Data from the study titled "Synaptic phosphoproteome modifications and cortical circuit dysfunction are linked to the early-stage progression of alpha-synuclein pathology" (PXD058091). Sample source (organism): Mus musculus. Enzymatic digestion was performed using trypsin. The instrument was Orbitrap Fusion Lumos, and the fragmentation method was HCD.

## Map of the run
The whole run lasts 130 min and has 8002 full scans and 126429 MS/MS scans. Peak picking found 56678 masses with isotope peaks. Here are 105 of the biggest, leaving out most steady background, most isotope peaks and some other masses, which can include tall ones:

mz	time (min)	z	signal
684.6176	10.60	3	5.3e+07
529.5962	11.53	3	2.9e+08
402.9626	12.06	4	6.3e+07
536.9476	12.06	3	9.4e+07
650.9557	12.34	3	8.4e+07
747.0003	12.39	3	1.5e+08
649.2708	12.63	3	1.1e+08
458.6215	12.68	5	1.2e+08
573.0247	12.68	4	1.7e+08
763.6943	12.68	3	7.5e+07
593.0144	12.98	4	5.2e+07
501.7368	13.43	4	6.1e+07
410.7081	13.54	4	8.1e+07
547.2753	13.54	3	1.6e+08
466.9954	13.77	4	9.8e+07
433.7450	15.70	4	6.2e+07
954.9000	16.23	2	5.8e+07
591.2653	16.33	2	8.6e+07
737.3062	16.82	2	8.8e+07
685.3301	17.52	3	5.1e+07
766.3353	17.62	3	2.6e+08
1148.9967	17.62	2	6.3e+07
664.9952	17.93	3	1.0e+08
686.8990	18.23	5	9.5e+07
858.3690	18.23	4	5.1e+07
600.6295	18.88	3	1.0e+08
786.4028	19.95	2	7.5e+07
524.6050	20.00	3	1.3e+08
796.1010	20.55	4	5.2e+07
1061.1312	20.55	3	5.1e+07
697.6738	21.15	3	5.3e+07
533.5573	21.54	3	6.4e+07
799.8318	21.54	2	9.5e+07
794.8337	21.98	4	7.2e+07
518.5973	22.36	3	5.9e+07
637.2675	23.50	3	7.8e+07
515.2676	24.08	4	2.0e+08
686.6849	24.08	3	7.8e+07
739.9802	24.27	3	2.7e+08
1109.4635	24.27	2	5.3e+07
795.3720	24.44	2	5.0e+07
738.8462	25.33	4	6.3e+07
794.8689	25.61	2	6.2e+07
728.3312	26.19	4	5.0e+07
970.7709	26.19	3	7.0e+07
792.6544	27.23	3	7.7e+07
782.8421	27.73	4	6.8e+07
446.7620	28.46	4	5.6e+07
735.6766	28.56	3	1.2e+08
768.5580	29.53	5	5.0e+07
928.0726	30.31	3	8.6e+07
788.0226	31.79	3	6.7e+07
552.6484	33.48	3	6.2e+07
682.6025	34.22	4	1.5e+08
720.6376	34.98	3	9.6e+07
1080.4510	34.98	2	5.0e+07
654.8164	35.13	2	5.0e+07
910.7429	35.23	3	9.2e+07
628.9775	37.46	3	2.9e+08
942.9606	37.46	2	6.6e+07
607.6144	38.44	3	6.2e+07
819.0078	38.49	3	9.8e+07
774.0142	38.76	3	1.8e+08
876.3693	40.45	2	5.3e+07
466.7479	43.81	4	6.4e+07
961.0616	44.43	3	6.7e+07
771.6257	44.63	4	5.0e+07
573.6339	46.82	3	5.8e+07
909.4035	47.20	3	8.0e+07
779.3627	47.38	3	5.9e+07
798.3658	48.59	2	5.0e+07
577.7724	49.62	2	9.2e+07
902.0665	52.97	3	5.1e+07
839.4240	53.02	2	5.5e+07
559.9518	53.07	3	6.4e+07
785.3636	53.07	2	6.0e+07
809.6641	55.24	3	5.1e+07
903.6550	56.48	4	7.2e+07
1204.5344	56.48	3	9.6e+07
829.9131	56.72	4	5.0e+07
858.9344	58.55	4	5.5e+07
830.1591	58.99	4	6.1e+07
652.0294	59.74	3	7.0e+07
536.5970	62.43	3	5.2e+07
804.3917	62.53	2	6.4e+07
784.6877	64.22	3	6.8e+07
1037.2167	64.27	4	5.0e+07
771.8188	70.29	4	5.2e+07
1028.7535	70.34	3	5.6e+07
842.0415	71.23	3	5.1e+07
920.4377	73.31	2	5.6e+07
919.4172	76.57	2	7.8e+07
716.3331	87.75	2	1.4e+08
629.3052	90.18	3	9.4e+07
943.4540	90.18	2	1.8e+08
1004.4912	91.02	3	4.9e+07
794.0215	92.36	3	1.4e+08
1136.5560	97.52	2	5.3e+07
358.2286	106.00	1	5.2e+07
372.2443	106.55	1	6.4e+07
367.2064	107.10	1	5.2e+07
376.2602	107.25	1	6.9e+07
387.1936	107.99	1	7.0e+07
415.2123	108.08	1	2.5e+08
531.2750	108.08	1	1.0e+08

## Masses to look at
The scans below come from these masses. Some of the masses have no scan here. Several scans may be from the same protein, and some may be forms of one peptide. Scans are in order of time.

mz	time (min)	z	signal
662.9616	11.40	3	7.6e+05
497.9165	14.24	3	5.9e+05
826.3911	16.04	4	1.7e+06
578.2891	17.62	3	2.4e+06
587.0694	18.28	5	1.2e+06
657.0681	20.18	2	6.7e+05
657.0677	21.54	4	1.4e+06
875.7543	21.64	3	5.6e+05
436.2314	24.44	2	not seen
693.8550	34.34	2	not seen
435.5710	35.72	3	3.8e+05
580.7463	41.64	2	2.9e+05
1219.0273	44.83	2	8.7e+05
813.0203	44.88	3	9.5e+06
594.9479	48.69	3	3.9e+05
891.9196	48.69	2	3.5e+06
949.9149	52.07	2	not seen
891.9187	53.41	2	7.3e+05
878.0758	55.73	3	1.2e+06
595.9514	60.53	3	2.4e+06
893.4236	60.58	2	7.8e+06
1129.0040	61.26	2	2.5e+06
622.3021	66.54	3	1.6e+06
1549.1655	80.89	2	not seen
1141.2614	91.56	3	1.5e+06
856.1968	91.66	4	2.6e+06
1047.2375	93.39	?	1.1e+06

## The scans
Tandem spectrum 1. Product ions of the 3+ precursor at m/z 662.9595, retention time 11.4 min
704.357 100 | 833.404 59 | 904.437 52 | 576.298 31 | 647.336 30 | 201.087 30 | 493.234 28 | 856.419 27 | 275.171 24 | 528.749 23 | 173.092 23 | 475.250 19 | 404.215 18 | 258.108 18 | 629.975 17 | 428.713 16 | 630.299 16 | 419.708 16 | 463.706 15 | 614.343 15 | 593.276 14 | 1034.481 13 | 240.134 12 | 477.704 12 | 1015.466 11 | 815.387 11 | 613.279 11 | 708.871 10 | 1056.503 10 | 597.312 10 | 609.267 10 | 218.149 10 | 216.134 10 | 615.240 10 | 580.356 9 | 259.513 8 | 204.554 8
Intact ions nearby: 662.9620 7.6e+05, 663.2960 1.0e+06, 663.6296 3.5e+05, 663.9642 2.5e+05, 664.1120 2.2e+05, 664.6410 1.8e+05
Ions assigned:
- 218.15: y2 +AK
- 275.17: y3 +G
- 404.22: y4 +E
- 475.25: y5 +A
- 576.30: y6 +T
- 647.34: y7 +A
- 704.36: y8 +G
- 833.40: y9 +E
- 904.44: y10 +A
- 216.13: b2 +SK
- 477.70: b9++
- 815.39: y9-H2O
- 1015.47: y11-H2O
- 856.42: b9-H3PO4
- 428.71: b9-H3PO4++
- 493.23: b10-H3PO4++
- 1056.50: b11-H3PO4
- 528.75: b11-H3PO4++
- 593.28: b12-H3PO4++
- 630.30: parent-H3PO4+++
- 173.09: internal AT
- 201.09: internal AE
- 258.11: internal EGA
Proposed peptide: SKKES(ph)GEGAEAEGATAEGAK
Estimated confidence: strong
Could also be: S(ph)KKESGEGAEAEGATAEGAK (very weak)
Same sequence; the site is what is uncertain.
From: Myristoylated alanine-rich C-kinase substrate (Marcks, P26645)

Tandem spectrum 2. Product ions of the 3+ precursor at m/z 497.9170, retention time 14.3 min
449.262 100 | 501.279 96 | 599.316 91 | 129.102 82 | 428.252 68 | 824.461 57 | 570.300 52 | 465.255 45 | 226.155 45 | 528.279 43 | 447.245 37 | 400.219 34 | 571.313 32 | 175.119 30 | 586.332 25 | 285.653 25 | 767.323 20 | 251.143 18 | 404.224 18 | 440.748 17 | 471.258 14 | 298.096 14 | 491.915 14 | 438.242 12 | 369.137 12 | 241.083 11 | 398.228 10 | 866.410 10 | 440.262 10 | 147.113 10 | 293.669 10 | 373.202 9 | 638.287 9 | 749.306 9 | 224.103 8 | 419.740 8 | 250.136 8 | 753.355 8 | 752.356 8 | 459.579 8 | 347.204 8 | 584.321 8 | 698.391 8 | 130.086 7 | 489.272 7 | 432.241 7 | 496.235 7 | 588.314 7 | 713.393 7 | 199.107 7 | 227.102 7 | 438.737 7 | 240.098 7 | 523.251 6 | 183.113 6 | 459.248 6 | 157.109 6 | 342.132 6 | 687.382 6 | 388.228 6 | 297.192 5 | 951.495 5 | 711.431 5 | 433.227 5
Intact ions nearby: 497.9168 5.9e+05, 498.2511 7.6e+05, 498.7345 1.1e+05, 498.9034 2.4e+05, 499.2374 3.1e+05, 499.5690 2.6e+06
Ions assigned:
- 175.12: y1 +R
- 347.20: y3 +TA
- 404.22: y4 +G
- 501.28: y5 +P
- 251.14: y5++
- 528.28: b4
- 599.32: b5 +A
- 824.46: b7 +PK
- 496.24: b8++ +S(ph)
- 157.11: y1-H2O
- 570.30: y6-H3PO4
- 285.65: y6-H3PO4++
- 698.39: y7-H3PO4
- 398.23: y8-H3PO4++
- 447.25: b8-H3PO4++
- 465.26: parent-H3PO4+++
- 491.92: parent-H2O+++
- 226.16: internal PK
- 297.19: internal APK
Proposed peptide: REIEAPKS(ph)PGTAR
Estimated confidence: very strong
From: Synaptojanin-1 (Synj1, Q8CHC4)

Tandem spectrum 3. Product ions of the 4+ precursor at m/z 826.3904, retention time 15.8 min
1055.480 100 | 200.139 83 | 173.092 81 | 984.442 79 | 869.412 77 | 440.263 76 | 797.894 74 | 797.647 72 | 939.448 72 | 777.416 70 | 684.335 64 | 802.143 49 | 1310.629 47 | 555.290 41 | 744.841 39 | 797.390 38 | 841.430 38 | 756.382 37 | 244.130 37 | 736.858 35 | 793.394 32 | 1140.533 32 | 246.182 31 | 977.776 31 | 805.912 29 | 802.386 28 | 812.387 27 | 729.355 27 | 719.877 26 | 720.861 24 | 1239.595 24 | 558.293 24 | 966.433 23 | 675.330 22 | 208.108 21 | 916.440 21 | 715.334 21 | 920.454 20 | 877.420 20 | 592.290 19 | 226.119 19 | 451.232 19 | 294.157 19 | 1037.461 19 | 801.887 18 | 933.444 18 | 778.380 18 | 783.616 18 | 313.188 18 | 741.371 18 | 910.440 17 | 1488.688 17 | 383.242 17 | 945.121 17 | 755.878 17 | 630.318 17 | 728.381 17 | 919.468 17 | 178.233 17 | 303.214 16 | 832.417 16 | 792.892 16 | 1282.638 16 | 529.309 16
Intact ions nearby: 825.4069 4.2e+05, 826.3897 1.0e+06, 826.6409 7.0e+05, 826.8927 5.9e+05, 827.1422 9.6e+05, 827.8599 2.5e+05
Ions assigned:
- 246.18: y2 +VK
- 383.24: y3 +H
- 440.26: y4 +G
- 555.29: y5 +N(deam)
- 684.34: y6 +E
- 812.39: y7 +Q
- 869.41: y8 +G
- 173.09: b2 +TA
- 244.13: b3 +A
- 558.29: b6 +KGE
- 720.86: b15++
- 756.38: b16++ +A
- 805.91: b17++ +V
- 841.43: b18++ +A
- 916.44: b28+++
- 966.43: y9-NH3
- 1037.46: y10-NH3
- 226.12: b3-H2O
- 797.39: b17-NH3++
- 832.42: b18-H2O++
- 919.47: b20-H2O++
- 294.16: internal GHV
- 313.19: internal AAVA
- 797.89: b17-NH3++ isotope
Proposed peptide: TAAKGEATAERPGEAAVASSPS(ph)KANGQEN(deam)GHVK with an M+1 precursor
Estimated confidence: strong
From: Myristoylated alanine-rich C-kinase substrate (Marcks, P26645)

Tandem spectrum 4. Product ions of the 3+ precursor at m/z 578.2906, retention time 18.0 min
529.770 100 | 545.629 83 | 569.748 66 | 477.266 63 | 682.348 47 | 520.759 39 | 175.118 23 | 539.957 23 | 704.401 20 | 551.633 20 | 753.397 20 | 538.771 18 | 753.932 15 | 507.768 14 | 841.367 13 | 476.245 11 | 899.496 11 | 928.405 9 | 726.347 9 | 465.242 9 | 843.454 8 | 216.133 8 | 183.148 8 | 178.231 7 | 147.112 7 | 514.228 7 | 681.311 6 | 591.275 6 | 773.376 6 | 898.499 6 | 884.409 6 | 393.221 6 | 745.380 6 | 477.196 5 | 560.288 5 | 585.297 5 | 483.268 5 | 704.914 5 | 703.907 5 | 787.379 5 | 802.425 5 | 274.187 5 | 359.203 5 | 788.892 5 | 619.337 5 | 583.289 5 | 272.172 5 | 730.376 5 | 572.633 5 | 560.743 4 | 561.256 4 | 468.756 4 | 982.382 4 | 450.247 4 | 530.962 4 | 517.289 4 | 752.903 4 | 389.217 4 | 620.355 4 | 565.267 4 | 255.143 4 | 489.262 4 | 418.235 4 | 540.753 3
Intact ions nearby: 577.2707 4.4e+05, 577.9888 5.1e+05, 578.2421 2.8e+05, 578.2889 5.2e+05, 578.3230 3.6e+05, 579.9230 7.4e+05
Ions assigned:
- 175.12: y1 +R
- 272.17: y2 +P
- 359.20: y3 +S
- 585.30: y5 +PE
- 682.35: y6 +P
- 393.22: b7++
- 255.14: y2-NH3
- 477.27: b9-H3PO4++
- 545.63: parent-H3PO4+++
Proposed peptide: RAQTTARVS(ph)PPESPR
Estimated confidence: very strong
From: Regulating synaptic membrane exocytosis 1 (Rims1, F6VBV0)

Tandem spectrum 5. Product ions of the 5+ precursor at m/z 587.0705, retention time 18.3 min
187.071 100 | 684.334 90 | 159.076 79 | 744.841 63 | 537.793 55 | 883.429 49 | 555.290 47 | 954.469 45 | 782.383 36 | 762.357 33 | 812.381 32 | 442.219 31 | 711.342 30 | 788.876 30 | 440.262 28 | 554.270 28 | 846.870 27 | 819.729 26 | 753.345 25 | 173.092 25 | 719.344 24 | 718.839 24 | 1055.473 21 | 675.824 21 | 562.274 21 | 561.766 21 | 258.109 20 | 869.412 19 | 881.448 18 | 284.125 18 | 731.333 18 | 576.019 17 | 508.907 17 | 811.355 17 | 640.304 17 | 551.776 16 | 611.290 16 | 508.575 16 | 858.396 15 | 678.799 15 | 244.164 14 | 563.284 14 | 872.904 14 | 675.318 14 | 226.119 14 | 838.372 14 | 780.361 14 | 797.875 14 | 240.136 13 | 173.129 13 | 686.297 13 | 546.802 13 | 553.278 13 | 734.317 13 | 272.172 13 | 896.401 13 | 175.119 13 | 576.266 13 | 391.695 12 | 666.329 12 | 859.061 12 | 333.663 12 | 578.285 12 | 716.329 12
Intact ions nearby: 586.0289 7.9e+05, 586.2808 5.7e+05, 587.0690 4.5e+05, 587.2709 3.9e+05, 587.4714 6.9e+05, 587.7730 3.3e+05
Ions assigned: no ion series assigned
Proposed peptide: unknown

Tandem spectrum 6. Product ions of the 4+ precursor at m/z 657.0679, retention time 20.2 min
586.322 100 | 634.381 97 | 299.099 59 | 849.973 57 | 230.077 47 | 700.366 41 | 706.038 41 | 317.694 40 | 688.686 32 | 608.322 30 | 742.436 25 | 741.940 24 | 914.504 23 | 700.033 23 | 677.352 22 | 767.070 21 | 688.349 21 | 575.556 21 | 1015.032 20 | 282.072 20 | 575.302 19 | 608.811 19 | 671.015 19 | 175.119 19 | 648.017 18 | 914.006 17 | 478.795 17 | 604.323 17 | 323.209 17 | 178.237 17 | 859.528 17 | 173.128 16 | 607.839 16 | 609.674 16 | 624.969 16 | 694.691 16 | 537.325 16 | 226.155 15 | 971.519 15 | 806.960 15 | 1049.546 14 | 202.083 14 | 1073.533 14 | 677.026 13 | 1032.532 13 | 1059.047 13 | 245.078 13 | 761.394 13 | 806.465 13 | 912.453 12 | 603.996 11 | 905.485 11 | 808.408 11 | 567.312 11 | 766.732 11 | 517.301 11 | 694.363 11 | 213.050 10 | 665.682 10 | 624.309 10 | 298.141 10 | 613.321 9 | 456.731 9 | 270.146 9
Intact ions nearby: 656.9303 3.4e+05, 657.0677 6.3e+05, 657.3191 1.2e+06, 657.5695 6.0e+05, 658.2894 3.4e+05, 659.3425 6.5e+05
Ions assigned:
- 537.33: y4
- 634.38: y5 +P
- 317.69: y5++
- 859.53: y7 +PK
- 478.80: y8++ +P
- 741.94: y13++
- 806.47: y14++ +E
- 849.97: y15++ +S
- 914.01: y16++ +Q
- 609.67: y16+++
- 971.52: y17++ +D
- 648.02: y17+++
- 230.08: b2 +ND
- 226.16: y2-H2O
- 905.49: y16-NH3++
- 1049.55: y19-H3PO4++
- 213.05: b2-NH3
- 299.10: b3-H2O
- 202.08: a2
- 323.21: internal PPK
- 742.44: y13++ isotope
- 806.96: y14++ isotope
- 914.50: y16++ isotope
Proposed peptide: NDSLSS(ph)DQSESVRPSPPKPHRPK
Estimated confidence: weak
Could also be: NDSLS(ph)SDQSESVRPSPPKPHRPK (weak); NDS(ph)LSSDQSESVRPSPPKPHRPK (very weak)
Same sequence; the site is what is uncertain.
From: Regulating synaptic membrane exocytosis 1 (Rims1, F6VBV0)

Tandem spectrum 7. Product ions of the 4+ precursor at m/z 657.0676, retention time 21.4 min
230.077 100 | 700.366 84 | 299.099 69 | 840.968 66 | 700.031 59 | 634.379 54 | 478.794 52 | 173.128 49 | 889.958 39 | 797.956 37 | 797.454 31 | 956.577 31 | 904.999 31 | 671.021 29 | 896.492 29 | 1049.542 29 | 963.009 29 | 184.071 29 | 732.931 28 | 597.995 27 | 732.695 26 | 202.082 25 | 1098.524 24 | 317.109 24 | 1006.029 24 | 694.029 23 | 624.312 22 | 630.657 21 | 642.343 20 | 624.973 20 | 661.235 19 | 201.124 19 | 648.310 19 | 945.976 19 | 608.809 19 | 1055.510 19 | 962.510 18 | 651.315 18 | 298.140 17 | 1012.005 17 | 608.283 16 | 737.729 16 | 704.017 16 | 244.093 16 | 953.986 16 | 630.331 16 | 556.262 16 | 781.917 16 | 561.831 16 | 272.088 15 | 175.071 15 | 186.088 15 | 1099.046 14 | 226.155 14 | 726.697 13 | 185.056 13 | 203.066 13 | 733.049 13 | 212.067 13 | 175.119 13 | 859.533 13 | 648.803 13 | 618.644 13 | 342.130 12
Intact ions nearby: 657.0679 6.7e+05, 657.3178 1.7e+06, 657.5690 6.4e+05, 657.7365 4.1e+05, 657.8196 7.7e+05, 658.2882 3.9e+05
Ions assigned:
- 634.38: y5
- 859.53: y7 +PK
- 956.58: y8 +P
- 478.79: y8++
- 781.92: y13++
- 889.96: y15++ +SE
- 953.99: y16++ +Q
- 1098.52: y19++ +SSD
- 732.70: y19+++
- 230.08: b2 +ND
- 317.11: b3 +S
- 226.16: y2-H2O
- 561.83: y10-H3PO4++
- 732.93: y13-H3PO4++
- 797.45: y14-H3PO4++
- 840.97: y15-H3PO4++
- 905.00: y16-H3PO4++
- 962.51: y17-H3PO4++
- 1006.03: y18-H3PO4++
- 1049.54: y19-H3PO4++
- 212.07: b2-H2O
- 299.10: b3-H2O
- 202.08: a2
- 173.13: internal SL-CO
- 175.07: internal SS
- 185.06: internal DS-H2O
- 201.12: internal SL
- 203.07: internal DS
- 244.09: internal DQ
- 797.96: y14-H3PO4++ isotope
- 963.01: y17-H3PO4++ isotope
Proposed peptide: NDSLSSDQSESVRPS(ph)PPKPHRPK
Estimated confidence: strong
From: Regulating synaptic membrane exocytosis 1 (Rims1, F6VBV0)

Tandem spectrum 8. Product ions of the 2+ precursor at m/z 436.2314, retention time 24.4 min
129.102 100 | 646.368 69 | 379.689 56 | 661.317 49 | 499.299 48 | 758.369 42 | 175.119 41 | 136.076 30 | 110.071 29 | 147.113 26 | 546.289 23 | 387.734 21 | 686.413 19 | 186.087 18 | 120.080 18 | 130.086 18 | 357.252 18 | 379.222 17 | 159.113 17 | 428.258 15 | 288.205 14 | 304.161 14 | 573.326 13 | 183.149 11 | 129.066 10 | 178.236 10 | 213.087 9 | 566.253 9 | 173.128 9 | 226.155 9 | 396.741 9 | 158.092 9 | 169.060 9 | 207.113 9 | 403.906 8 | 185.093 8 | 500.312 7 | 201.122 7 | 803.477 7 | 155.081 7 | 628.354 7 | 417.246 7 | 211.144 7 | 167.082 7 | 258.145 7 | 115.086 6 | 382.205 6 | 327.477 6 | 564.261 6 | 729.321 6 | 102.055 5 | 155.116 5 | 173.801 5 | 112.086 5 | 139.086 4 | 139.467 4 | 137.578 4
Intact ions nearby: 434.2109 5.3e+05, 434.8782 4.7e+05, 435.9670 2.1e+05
Ions assigned:
- 175.12: y1 +R
- 288.21: y2 +L
- 417.25: y3 +E
- 546.29: y4 +E
- 661.32: y5 +D
- 758.37: y6 +P
- 379.69: y6++
- 211.14: b2 +IP
- 158.09: y1-NH3
- 566.25: b5-H2O
- 183.15: a2
- 102.06: E immonium
- 112.09: R-NH3 immonium
Proposed peptide: IPDEELR
Estimated confidence: very strong
From: Endophilin-A1 (Sh3gl2, Q62420) (or a close relative)

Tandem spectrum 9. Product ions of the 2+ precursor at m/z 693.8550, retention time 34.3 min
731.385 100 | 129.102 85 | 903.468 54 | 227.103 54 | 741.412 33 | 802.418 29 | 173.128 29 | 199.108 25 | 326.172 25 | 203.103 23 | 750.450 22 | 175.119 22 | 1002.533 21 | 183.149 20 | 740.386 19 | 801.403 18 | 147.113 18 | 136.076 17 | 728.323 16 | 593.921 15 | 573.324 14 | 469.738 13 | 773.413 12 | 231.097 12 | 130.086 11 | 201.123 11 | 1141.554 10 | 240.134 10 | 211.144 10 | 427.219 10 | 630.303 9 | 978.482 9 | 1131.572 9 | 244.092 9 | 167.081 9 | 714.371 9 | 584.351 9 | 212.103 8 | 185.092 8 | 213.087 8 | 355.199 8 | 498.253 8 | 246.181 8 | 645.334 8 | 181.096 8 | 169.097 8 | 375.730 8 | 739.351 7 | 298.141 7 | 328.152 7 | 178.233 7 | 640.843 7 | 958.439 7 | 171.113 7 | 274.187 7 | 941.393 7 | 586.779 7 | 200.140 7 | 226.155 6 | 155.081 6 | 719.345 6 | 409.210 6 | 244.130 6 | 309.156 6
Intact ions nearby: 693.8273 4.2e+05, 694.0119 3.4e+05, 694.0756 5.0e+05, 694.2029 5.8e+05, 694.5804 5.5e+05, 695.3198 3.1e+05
Ions assigned:
- 175.12: y1 +R
- 731.39: y7
- 802.42: y8 +A
- 903.47: y9 +T
- 1002.53: y10 +V
- 1131.57: y11 +E
- 978.48: b11
- 714.37: y7-NH3
- 240.13: internal APA
- 298.14: internal APE
- 326.17: internal PEV
- 427.22: internal PEVT
- 498.25: internal PEVTA
- 136.08: Y immonium
Proposed peptide: SAPEVTAPGAPAYR
Estimated confidence: very strong
From: Unconventional myosin-Va (Myo5a, Q99104)

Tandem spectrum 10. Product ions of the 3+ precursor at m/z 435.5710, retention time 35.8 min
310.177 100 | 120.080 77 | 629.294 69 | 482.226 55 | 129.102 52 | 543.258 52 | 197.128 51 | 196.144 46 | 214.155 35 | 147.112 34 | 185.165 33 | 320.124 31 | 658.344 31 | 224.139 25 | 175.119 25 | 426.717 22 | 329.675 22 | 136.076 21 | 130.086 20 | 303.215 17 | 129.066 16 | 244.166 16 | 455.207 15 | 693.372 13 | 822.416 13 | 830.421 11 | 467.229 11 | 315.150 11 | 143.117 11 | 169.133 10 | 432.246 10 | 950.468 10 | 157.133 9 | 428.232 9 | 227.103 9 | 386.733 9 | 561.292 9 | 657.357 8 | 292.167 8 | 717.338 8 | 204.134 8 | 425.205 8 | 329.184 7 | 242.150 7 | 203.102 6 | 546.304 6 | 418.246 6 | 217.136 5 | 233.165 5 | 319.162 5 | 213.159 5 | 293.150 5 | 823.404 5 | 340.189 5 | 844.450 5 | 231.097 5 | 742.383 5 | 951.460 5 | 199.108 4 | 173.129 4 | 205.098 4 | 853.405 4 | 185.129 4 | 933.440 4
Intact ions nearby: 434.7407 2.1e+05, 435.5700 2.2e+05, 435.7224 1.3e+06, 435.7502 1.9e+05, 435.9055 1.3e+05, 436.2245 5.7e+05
Ions assigned:
- 175.12: y1 +R
- 303.22: y2 +K
- 418.25: y3 +D
- 546.30: y4 +Q
- 693.37: y5 +F
- 822.42: y6 +E
- 950.47: y7 +Q
- 185.13: b2 +LA
- 242.15: b3 +G
- 933.44: y7-NH3
- 467.23: y7-NH3++
- 224.14: b3-H2O
- 742.38: b7-NH3
- 157.13: a2
- 214.16: a3
- 120.08: F immonium
Proposed peptide: LAGIQEFQDKR
Estimated confidence: very strong
From: Synaptojanin-1 (Synj1, Q8CHC4)

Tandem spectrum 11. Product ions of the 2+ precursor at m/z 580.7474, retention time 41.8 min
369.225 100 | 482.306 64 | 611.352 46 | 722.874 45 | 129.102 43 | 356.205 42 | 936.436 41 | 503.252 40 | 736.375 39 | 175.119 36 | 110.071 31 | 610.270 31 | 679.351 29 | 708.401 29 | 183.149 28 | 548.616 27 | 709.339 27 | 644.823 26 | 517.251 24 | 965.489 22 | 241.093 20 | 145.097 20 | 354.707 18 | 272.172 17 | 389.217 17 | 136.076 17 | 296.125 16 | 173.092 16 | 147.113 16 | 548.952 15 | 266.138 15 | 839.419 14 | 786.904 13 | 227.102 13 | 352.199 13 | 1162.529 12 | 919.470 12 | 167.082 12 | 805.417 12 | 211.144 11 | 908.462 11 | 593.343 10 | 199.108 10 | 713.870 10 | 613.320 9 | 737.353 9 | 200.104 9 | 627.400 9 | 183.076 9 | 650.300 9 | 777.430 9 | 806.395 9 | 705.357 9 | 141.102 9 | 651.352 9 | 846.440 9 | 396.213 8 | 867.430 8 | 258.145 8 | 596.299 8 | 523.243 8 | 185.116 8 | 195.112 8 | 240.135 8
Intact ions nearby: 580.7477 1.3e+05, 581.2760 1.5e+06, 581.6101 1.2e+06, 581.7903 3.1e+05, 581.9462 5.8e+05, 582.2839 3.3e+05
Ions assigned:
- 147.11: y1 +K
- 523.24: y4 +MNM
- 610.27: y5 +S
- 709.34: y6 +V
- 129.10: y1-H2O
- 241.09: b3-H3PO4
Proposed peptide: NGS(ph)IVSMNMK
Estimated confidence: strong
From: Potassium voltage-gated channel subfamily B member 1 (Kcnb1, Q03717)

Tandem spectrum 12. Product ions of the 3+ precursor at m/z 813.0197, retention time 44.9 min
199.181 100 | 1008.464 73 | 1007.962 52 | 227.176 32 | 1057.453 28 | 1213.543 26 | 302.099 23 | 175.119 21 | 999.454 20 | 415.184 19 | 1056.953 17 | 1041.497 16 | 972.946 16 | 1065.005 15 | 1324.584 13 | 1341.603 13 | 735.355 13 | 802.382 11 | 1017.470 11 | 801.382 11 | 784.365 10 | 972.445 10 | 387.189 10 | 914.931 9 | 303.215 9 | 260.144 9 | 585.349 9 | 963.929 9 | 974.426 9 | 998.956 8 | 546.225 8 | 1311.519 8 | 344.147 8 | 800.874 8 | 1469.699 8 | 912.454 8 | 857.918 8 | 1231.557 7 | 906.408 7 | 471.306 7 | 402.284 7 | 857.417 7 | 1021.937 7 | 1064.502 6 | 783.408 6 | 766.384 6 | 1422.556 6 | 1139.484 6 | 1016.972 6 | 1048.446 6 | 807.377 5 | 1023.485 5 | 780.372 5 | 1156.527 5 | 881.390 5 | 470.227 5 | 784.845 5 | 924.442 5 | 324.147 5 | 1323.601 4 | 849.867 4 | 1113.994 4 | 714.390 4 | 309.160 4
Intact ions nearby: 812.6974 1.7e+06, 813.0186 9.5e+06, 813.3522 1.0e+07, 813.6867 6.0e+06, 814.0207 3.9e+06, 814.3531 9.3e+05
Ions assigned:
- 175.12: y1 +R
- 303.22: y2 +K
- 402.28: y3 +V
- 227.18: b2 +II
- 471.31: y4-H3PO4
- 585.35: y5-H3PO4
- 714.39: y6-H3PO4
- 881.39: y7-H3PO4
- 1139.48: y9-H3PO4
- 1311.52: y11-H3PO4
- 849.87: y14-H3PO4++
- 906.41: y15-H3PO4++
- 963.93: y16-H3PO4++
- 1056.95: y18-H3PO4++
- 199.18: a2
- 780.37: parent-H3PO4+++
- 302.10: internal ADD
- 344.15: internal DDL
- 415.18: internal IADD
- 1057.45: y18-H3PO4++ isotope
Proposed peptide: IIADDLMKQGDEES(ph)ENS(ph)VKR
Estimated confidence: very strong
From: Adenylate cyclase type 9 (Adcy9, P51830)

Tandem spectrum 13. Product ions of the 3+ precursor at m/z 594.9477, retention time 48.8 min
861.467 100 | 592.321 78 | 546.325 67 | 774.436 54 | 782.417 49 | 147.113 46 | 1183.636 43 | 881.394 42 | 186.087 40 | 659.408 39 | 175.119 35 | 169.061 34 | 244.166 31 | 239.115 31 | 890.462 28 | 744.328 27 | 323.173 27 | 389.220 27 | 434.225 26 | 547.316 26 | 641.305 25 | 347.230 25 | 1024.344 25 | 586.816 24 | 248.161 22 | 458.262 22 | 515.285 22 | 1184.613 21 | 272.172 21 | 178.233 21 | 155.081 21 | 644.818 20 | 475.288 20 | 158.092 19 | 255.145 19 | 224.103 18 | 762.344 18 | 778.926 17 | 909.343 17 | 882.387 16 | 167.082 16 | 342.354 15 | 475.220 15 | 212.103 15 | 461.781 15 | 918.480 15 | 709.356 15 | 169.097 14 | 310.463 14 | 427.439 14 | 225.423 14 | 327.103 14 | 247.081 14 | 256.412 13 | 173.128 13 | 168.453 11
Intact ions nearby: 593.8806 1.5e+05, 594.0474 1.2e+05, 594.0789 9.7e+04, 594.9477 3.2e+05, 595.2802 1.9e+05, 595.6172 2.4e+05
Ions assigned:
- 147.11: y1 +K
- 347.23: y3 +TV
- 475.29: y4 +Q
- 546.33: y5 +A
- 659.41: y6 +L
- 774.44: y7 +D
- 861.47: y8 +S
- 641.31: y12++
- 186.09: b2 +GQ
- 458.26: y4-NH3
- 515.29: y10-H3PO4++
- 1183.64: y12-H3PO4
- 592.32: y12-H3PO4++
- 169.06: b2-NH3
- 158.09: a2
- 155.08: internal PG
Proposed peptide: GQGTASPGS(ph)VSDLAQTVK
Estimated confidence: strong
From: Adenylate cyclase type 9 (Adcy9, P51830)

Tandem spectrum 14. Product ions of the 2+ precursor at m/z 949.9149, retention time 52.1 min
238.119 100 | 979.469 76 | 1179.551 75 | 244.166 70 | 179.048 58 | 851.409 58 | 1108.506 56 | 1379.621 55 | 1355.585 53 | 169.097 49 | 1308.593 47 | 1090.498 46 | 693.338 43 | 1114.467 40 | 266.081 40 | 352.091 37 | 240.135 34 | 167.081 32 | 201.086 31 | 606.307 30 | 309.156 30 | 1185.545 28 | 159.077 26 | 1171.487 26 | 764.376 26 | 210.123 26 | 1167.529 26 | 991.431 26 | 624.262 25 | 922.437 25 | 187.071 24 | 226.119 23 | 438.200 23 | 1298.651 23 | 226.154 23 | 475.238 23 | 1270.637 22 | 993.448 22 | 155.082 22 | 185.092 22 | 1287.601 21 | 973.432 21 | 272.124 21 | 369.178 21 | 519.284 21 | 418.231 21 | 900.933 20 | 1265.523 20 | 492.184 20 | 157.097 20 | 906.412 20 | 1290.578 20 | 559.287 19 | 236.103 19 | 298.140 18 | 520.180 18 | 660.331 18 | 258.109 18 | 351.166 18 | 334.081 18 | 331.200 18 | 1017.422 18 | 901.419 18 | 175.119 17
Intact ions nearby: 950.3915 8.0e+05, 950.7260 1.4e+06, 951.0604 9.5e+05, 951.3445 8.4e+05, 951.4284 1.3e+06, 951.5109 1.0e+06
Ions assigned:
- 244.17: y2 +PK
- 331.20: y3 +S
- 418.23: y4 +S
- 519.28: y5 +T
- 606.31: y6 +S
- 693.34: y7 +S
- 764.38: y8 +A
- 851.41: y9 +S
- 922.44: y10 +A
- 979.47: y11 +G
- 1108.51: y12 +E
- 1179.55: y13 +A
- 1308.59: y14 +E
- 1379.62: y15 +A
- 185.09: b2 +PS
- 352.09: b3 +S(ph)
- 520.18: b5 +PA
- 226.15: y2-H2O
- 1090.50: y12-H2O
- 1290.58: y14-H2O
- 167.08: b2-H2O
- 334.08: b3-H2O
- 351.17: b4-H3PO4
- 157.10: a2
- 492.18: a5
- 900.93: parent-H3PO4++
- 159.08: internal AS
- 169.10: internal PA
- 187.07: internal EG
- 201.09: internal AE
- 240.14: internal PAA
- 258.11: internal AEG
- 272.12: internal AAE
- 369.18: internal PAAE
Proposed peptide: PSS(ph)PAAEAEGASASSTSSPK
Estimated confidence: strong
From: Myristoylated alanine-rich C-kinase substrate (Marcks, P26645)

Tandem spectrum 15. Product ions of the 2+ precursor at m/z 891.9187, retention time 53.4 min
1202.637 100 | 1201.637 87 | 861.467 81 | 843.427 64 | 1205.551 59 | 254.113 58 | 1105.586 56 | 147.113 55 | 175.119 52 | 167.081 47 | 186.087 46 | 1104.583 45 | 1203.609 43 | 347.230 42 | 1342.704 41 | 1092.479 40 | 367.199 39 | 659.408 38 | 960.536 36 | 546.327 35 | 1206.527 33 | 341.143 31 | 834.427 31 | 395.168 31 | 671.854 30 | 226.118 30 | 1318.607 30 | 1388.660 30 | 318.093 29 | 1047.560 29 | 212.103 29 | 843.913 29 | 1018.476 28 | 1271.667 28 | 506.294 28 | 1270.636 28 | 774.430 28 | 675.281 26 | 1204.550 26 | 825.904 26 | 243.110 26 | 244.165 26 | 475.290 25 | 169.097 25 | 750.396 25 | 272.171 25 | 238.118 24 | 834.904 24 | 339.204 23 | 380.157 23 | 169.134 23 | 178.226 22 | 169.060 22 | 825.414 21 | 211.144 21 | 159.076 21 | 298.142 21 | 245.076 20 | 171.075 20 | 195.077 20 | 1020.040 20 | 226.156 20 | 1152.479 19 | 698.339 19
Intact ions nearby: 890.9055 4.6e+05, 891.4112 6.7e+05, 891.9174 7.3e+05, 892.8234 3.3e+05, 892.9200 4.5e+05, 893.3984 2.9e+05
The same neutral mass as scan 13, at another charge, but 5 min later. A modification may sit on another residue here, which would move the fragments between the two sites. Recurring here: scan 13's b2, y1, y3, y4, y5, y6, y7 and y8.
Ions assigned:
- 147.11: y1 +K
- 347.23: y3 +TV
- 475.29: y4 +Q
- 546.33: y5 +A
- 659.41: y6 +L
- 774.43: y7 +D
- 861.47: y8 +S
- 960.54: y9 +V
- 1047.56: y10 +S
- 1104.58: y11 +G
- 1201.64: y12 +P
- 186.09: b2 +GQ
- 243.11: b3 +G
- 750.40: y16-H3PO4++
- 169.06: b2-NH3
- 1105.59: y11 isotope
- 1202.64: y12 isotope
Proposed peptide: GQGTAS(ph)PGSVSDLAQTVK
Estimated confidence: moderate
Could also be: GQGT(ph)ASPGSVSDLAQTVK (very weak)
Same sequence; the site is what is uncertain.
From: Adenylate cyclase type 9 (Adcy9, P51830)

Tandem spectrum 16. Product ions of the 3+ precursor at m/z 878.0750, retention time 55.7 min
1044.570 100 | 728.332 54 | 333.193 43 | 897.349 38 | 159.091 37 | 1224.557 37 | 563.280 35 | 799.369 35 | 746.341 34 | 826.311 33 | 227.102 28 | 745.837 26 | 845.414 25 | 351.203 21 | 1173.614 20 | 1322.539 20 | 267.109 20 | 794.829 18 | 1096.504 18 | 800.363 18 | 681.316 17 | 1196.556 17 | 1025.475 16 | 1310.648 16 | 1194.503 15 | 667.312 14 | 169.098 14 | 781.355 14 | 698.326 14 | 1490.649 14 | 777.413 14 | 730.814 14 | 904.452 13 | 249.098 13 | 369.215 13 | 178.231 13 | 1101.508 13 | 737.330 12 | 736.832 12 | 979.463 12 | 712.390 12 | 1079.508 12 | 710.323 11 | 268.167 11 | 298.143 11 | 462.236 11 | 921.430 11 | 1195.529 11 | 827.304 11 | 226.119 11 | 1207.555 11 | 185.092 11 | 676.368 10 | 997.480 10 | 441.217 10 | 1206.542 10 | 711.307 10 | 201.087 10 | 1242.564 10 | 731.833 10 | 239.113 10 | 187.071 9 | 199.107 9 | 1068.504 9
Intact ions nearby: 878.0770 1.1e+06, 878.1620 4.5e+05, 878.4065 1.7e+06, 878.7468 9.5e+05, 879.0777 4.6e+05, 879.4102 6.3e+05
Ions assigned:
- 333.19: y2 +WK
- 462.24: y3 +E
- 563.28: y4 +T
- 676.37: y5 +I
- 777.41: y6 +T
- 1044.57: y9 +PGI
- 1173.61: y10 +E
- 826.31: b7
- 897.35: b8 +A
- 1322.54: b12
- 794.83: b14++ +HE
- 441.22: b4-H3PO4
- 728.33: b7-H3PO4
- 799.37: b8-H3PO4
- 1025.48: b10-H3PO4
- 1096.50: b11-H3PO4
- 1224.56: b12-H3PO4
- 681.32: b13-H3PO4++
- 1490.65: b14-H3PO4
- 745.84: b14-H3PO4++
- 845.41: parent-H3PO4+++
- 169.10: internal AP
- 187.07: internal AD
- 199.11: internal PE-CO
- 201.09: internal EA
- 227.10: internal PE
- 239.11: internal HE-CO
- 249.10: internal HE-H2O
- 267.11: internal HE
- 268.17: internal PGI
- 298.14: internal APE
- 369.22: internal PGIT
- 159.09: W immonium
- 746.34: b14-H3PO4++ isotope
Proposed peptide: RQSS(ph)TADAPEAQHEPGITITEWK
Estimated confidence: weak
Could also be: RQS(ph)STADAPEAQHEPGITITEWK (very weak); RQSST(ph)ADAPEAQHEPGITITEWK (very weak)
Same sequence; the site is what is uncertain.
From: Phosphorylase b kinase regulatory subunit beta (Phkb, Q7TSH2)

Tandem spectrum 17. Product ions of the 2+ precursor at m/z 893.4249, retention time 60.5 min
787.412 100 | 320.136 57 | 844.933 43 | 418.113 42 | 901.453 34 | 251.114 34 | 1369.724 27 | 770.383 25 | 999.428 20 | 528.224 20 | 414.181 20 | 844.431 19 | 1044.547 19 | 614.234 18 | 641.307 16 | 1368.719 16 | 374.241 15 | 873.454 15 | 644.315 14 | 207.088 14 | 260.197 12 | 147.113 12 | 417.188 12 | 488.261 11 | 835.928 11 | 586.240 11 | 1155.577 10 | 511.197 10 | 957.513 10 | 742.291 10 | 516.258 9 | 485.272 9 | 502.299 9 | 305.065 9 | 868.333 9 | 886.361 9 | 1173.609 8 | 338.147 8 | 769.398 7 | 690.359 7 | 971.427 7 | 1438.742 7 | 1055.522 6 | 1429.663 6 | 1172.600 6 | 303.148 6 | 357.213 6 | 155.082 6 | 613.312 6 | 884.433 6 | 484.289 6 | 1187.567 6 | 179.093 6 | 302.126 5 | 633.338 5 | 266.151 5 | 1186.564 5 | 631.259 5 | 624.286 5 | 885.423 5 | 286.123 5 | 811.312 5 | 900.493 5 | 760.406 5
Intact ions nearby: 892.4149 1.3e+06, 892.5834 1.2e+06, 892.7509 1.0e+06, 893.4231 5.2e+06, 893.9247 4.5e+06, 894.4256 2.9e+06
Ions assigned:
- 147.11: y1 +K
- 260.20: y2 +L
- 374.24: y3 +N
- 502.30: y4 +Q
- 633.34: y5 +M
- 690.36: y6 +G
- 787.41: y7 +P
- 900.49: y8 +L
- 957.51: y9 +G
- 1044.55: y10 +S
- 1172.60: y11 +Q
- 1368.72: y13 +PV
- 251.11: b2 +(ac)-AH
- 418.11: b3 +S(ph)
- 614.23: b5 +PV
- 742.29: b6 +Q
- 999.43: b9 +SGL
- 357.21: y3-NH3
- 484.29: y4-H2O
- 485.27: y4-NH3
- 770.38: y7-NH3
- 1155.58: y11-NH3
- 320.14: b3-H3PO4
- 417.19: b4-H3PO4
- 516.26: b5-H3PO4
- 644.32: b6-H3PO4
- 811.31: b7-H2O
- 868.33: b8-H2O
- 901.45: b9-H3PO4
- 1055.52: b11-H3PO4
- 1186.56: b12-H3PO4
- 586.24: a5
- 971.43: a9
- 844.43: parent-H3PO4++
- 155.08: internal PG
- 286.12: internal PGM
- 305.07: internal HS(ph)
- 414.18: internal PGMQ
- 528.22: internal PGMQN
- 641.31: internal PGMQNL
- 1173.61: y11 isotope
- 1187.57: b12-H3PO4 isotope
- 1369.72: y13 isotope
Proposed peptide: (ac)-AHS(ph)PVQSGLPGMQNLK
Estimated confidence: very strong
From: Serine/threonine-protein kinase 24 (Stk24, Q99KH8)

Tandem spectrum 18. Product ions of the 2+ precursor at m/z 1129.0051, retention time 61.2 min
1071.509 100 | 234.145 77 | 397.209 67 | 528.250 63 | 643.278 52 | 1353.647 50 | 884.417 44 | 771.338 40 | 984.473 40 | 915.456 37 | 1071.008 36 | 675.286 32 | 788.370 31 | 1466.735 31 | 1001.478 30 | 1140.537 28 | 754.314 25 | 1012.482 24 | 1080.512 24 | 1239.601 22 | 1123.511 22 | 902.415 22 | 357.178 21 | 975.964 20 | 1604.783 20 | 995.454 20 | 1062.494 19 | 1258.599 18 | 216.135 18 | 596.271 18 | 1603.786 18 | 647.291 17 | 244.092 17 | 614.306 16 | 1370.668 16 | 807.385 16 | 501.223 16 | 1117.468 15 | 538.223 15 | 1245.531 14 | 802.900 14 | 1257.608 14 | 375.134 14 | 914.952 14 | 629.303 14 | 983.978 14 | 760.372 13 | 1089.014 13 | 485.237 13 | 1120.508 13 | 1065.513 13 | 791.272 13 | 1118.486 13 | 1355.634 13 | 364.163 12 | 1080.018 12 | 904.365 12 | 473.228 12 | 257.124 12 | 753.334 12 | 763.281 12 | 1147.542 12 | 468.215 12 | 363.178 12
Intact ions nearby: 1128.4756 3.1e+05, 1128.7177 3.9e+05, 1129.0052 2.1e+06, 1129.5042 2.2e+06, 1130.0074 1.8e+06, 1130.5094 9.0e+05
Ions assigned:
- 234.15: y2 +SK
- 397.21: y3 +Y
- 528.25: y4 +M
- 643.28: y5 +D
- 771.34: y6 +Q
- 884.42: y7 +L
- 1012.48: y8 +Q
- 1140.54: y9 +Q
- 1239.60: y10 +V
- 1353.65: y11 +N
- 1466.74: y12 +L
- 1603.79: y13 +H
- 914.95: y15++ +PQ
- 791.27: b7
- 904.37: b8 +L
- 1117.47: b10 +NV
- 1245.53: b11 +Q
- 216.14: y2-H2O
- 753.33: y6-H2O
- 754.31: y6-NH3
- 995.45: y8-NH3
- 1123.51: y9-NH3
- 244.09: b3-H2O
- 1147.54: b11-H3PO4
- 763.28: a7
- 1080.02: parent-H3PO4++
- 1120.51: parent-NH3++
- 257.12: internal QQ
- 357.18: internal LQD
- 363.18: internal PQH
- 375.13: internal QDM
- 485.24: internal QLQD
- 1080.51: parent-H3PO4++ isotope
- 1604.78: y13 isotope
Proposed peptide: SSSS(ph)PQHLNVQQLQDMYSK
Estimated confidence: weak
Could also be: SSS(ph)SPQHLNVQQLQDMYSK (very weak); SS(ph)SSPQHLNVQQLQDMYSK (very weak)
Same sequence; the site is what is uncertain.
From: Potassium voltage-gated channel subfamily B member 1 (Kcnb1, Q03717)

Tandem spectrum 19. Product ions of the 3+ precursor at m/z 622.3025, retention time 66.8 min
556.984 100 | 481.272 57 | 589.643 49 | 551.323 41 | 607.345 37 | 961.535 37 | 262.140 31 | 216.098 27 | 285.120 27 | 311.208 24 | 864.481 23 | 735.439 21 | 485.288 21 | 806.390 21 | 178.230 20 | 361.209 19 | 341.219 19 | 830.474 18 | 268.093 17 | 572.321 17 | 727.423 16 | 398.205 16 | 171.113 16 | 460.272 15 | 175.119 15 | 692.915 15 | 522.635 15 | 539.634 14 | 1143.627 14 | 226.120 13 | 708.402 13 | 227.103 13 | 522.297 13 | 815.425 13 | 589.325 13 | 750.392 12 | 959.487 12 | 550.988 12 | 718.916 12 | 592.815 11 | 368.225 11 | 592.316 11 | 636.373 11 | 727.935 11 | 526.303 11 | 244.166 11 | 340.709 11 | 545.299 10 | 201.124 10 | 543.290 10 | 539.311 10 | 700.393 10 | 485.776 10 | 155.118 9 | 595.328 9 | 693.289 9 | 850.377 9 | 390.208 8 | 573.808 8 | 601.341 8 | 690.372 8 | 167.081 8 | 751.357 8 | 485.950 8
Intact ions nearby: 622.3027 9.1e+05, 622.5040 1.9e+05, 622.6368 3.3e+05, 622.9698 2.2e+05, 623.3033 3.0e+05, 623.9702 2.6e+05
Ions assigned:
- 262.14: y2 +DK
- 361.21: y3 +V
- 460.27: y4 +V
- 607.35: y5 +F
- 735.44: y6 +K
- 368.23: y6++
- 864.48: y7 +E
- 961.54: y8 +P
- 481.27: y8++
- 216.10: b2 +SQ
- 572.32: y10-H3PO4++
- 636.37: y11-H3PO4++
- 692.92: y12-H3PO4++
- 285.12: b3-H3PO4
- 398.21: b4-H3PO4
- 526.30: b5-H3PO4
- 589.64: parent-H3PO4+++
- 227.10: internal PE
Proposed peptide: SQS(ph)LKS(ph)IPEKFVVDK
Estimated confidence: moderate
Could also be: S(ph)QSLKS(ph)IPEKFVVDK (very weak)
Same sequence; the site is what is uncertain.
From: Volume-regulated anion channel subunit LRRC8C (Lrrc8c, Q8R502)

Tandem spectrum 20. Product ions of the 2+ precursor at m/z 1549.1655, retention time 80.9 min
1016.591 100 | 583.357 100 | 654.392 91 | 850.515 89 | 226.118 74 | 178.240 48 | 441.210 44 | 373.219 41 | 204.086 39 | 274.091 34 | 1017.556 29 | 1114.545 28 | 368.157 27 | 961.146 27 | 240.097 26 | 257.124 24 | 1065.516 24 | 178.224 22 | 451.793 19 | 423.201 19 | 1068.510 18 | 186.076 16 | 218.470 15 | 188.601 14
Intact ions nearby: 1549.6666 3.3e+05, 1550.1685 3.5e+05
Ions assigned:
- 373.22: y3 +PTR
- 583.36: y5 +PL
- 654.39: y6 +A
- 850.52: y8 +PV
- 1016.59: y10-H3PO4
- 226.12: internal PQ
- 441.21: internal PQSQ
Proposed peptide: EMAPQSQPQEELEMGS(ph)MPS(ph)PVAPLPTR
Estimated confidence: weak
Could also be: EMAPQS(ph)QPQEELEMGSMPS(ph)PVAPLPTR (very weak)
Same sequence; the site is what is uncertain.
From: Potassium voltage-gated channel subfamily B member 1 (Kcnb1, Q03717), if the peptide is right

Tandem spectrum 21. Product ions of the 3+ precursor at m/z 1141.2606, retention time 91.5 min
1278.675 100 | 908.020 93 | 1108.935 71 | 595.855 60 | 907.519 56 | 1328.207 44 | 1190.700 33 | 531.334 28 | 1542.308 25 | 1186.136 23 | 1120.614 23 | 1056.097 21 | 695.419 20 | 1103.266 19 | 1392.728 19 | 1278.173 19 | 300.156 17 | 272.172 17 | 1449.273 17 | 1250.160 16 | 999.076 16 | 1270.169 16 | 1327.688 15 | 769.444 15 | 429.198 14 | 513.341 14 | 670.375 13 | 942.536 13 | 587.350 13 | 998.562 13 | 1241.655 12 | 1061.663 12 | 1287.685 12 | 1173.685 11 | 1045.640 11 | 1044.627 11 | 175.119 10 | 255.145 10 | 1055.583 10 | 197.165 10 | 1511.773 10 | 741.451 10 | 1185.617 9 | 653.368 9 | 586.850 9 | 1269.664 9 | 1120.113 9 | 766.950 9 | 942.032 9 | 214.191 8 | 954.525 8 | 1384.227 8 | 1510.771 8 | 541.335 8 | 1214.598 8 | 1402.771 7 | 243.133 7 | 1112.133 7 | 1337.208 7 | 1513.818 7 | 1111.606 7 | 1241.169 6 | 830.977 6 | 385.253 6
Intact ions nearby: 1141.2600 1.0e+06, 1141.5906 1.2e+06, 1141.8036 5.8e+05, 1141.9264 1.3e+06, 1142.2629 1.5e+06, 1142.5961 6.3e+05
Ions assigned:
- 175.12: y1 +R
- 272.17: y2 +P
- 385.25: y3 +I
- 695.42: y6 +PVN
- 1061.66: y9 +PIR
- 531.33: y9++
- 1190.70: y10 +E
- 595.86: y10++
- 653.37: y11++ +D
- 907.52: y16++
- 541.34: b5
- 670.38: b6 +E
- 769.44: b7 +V
- 954.53: b9 +GQ
- 1214.60: b11 +ME
- 255.15: y2-NH3
- 1044.63: y9-NH3
- 586.85: y10-H2O++
- 942.03: y17-H3PO4++
- 998.56: y18-H3PO4++
- 1055.58: y19-H3PO4++
- 1120.11: y20-H3PO4++
- 1278.17: y23-H3PO4++
- 1510.77: b14-H3PO4
- 214.19: a2
- 513.34: a5
- 741.45: a7
- 300.16: internal IGE
- 429.20: internal GELE
- 908.02: y16++ isotope
- 942.54: y17-H3PO4++ isotope
- 1120.61: y20-H3PO4++ isotope
- 1511.77: b14-H3PO4 isotope
Proposed peptide: KIGELEVGQMENIS(ph)PGQIIDEPIRPVNIPR
Estimated confidence: very strong
From: Unconventional myosin-Va (Myo5a, Q99104)

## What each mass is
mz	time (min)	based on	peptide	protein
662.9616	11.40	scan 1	SKKES(ph)GEGAEAEGATAEGAK (site uncertain)	Marcks
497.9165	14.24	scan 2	REIEAPKS(ph)PGTAR	Synj1
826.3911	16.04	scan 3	TAAKGEATAERPGEAAVASSPS(ph)KANGQEN(deam)GHVK with an M+1 precursor	Marcks
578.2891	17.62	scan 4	RAQTTARVS(ph)PPESPR	Rims1
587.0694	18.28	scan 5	unlabelled	-
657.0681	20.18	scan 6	NDSLSS(ph)DQSESVRPSPPKPHRPK (site uncertain)	Rims1
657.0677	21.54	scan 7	NDSLSSDQSESVRPS(ph)PPKPHRPK	Rims1
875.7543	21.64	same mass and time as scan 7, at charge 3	NDSLSSDQSESVRPS(ph)PPKPHRPK	Rims1
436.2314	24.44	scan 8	IPDEELR	Sh3gl2 (or a close relative)
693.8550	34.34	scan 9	SAPEVTAPGAPAYR	Myo5a
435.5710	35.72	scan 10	LAGIQEFQDKR	Synj1
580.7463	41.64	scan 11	NGS(ph)IVSMNMK	Kcnb1
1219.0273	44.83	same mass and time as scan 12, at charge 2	IIADDLMKQGDEES(ph)ENS(ph)VKR	Adcy9
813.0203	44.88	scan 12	IIADDLMKQGDEES(ph)ENS(ph)VKR	Adcy9
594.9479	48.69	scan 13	GQGTASPGS(ph)VSDLAQTVK	Adcy9
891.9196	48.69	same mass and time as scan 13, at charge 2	GQGTASPGS(ph)VSDLAQTVK	Adcy9
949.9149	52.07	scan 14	PSS(ph)PAAEAEGASASSTSSPK	Marcks
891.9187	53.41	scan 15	GQGTAS(ph)PGSVSDLAQTVK (site uncertain)	Adcy9
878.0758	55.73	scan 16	RQSS(ph)TADAPEAQHEPGITITEWK (site uncertain)	Phkb
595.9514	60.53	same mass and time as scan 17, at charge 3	(ac)-AHS(ph)PVQSGLPGMQNLK	Stk24
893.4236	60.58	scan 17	(ac)-AHS(ph)PVQSGLPGMQNLK	Stk24
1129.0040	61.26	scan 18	SSSS(ph)PQHLNVQQLQDMYSK (site uncertain)	Kcnb1
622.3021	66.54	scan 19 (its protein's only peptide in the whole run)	SQS(ph)LKS(ph)IPEKFVVDK (site uncertain)	Lrrc8c (rests on one peptide)
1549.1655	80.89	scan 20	EMAPQSQPQEELEMGS(ph)MPS(ph)PVAPLPTR (only a guess)	Kcnb1, if the peptide is right
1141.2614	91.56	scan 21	KIGELEVGQMENIS(ph)PGQIIDEPIRPVNIPR	Myo5a
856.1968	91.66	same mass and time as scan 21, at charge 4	KIGELEVGQMENIS(ph)PGQIIDEPIRPVNIPR	Myo5a
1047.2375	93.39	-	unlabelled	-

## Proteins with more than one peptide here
- Scans 1, 3 and 14: 3 peptides of Myristoylated alanine-rich C-kinase substrate (Marcks, P26645). These scans cover residues 8-40, 111-130 and 167-186 of its 309 residues.
- Scans 2 and 10: 2 peptides of Synaptojanin-1 (Synj1, Q8CHC4). These scans cover residues 568-578 and 1153-1165 of its 1574 residues.
- Scans 4, 6 and 7: 2 peptides of Regulating synaptic membrane exocytosis 1 (Rims1, F6VBV0). These scans cover residues 435-449 and 512-534 of its 1666 residues.
- Scans 9 and 21: 2 peptides of Unconventional myosin-Va (Myo5a, Q99104). These scans cover residues 1233-1246 and 1437-1466 of its 1853 residues.
- Scans 11 and 18: 2 peptides of Potassium voltage-gated channel subfamily B member 1 (Kcnb1, Q03717). These scans cover residues 442-451 and 517-535 of its 857 residues. Scan 20 may belong here too.
- Scans 12, 13 and 15: 2 peptides of Adenylate cyclase type 9 (Adcy9, P51830). These scans cover residues 341-360 and 605-622 of its 1353 residues.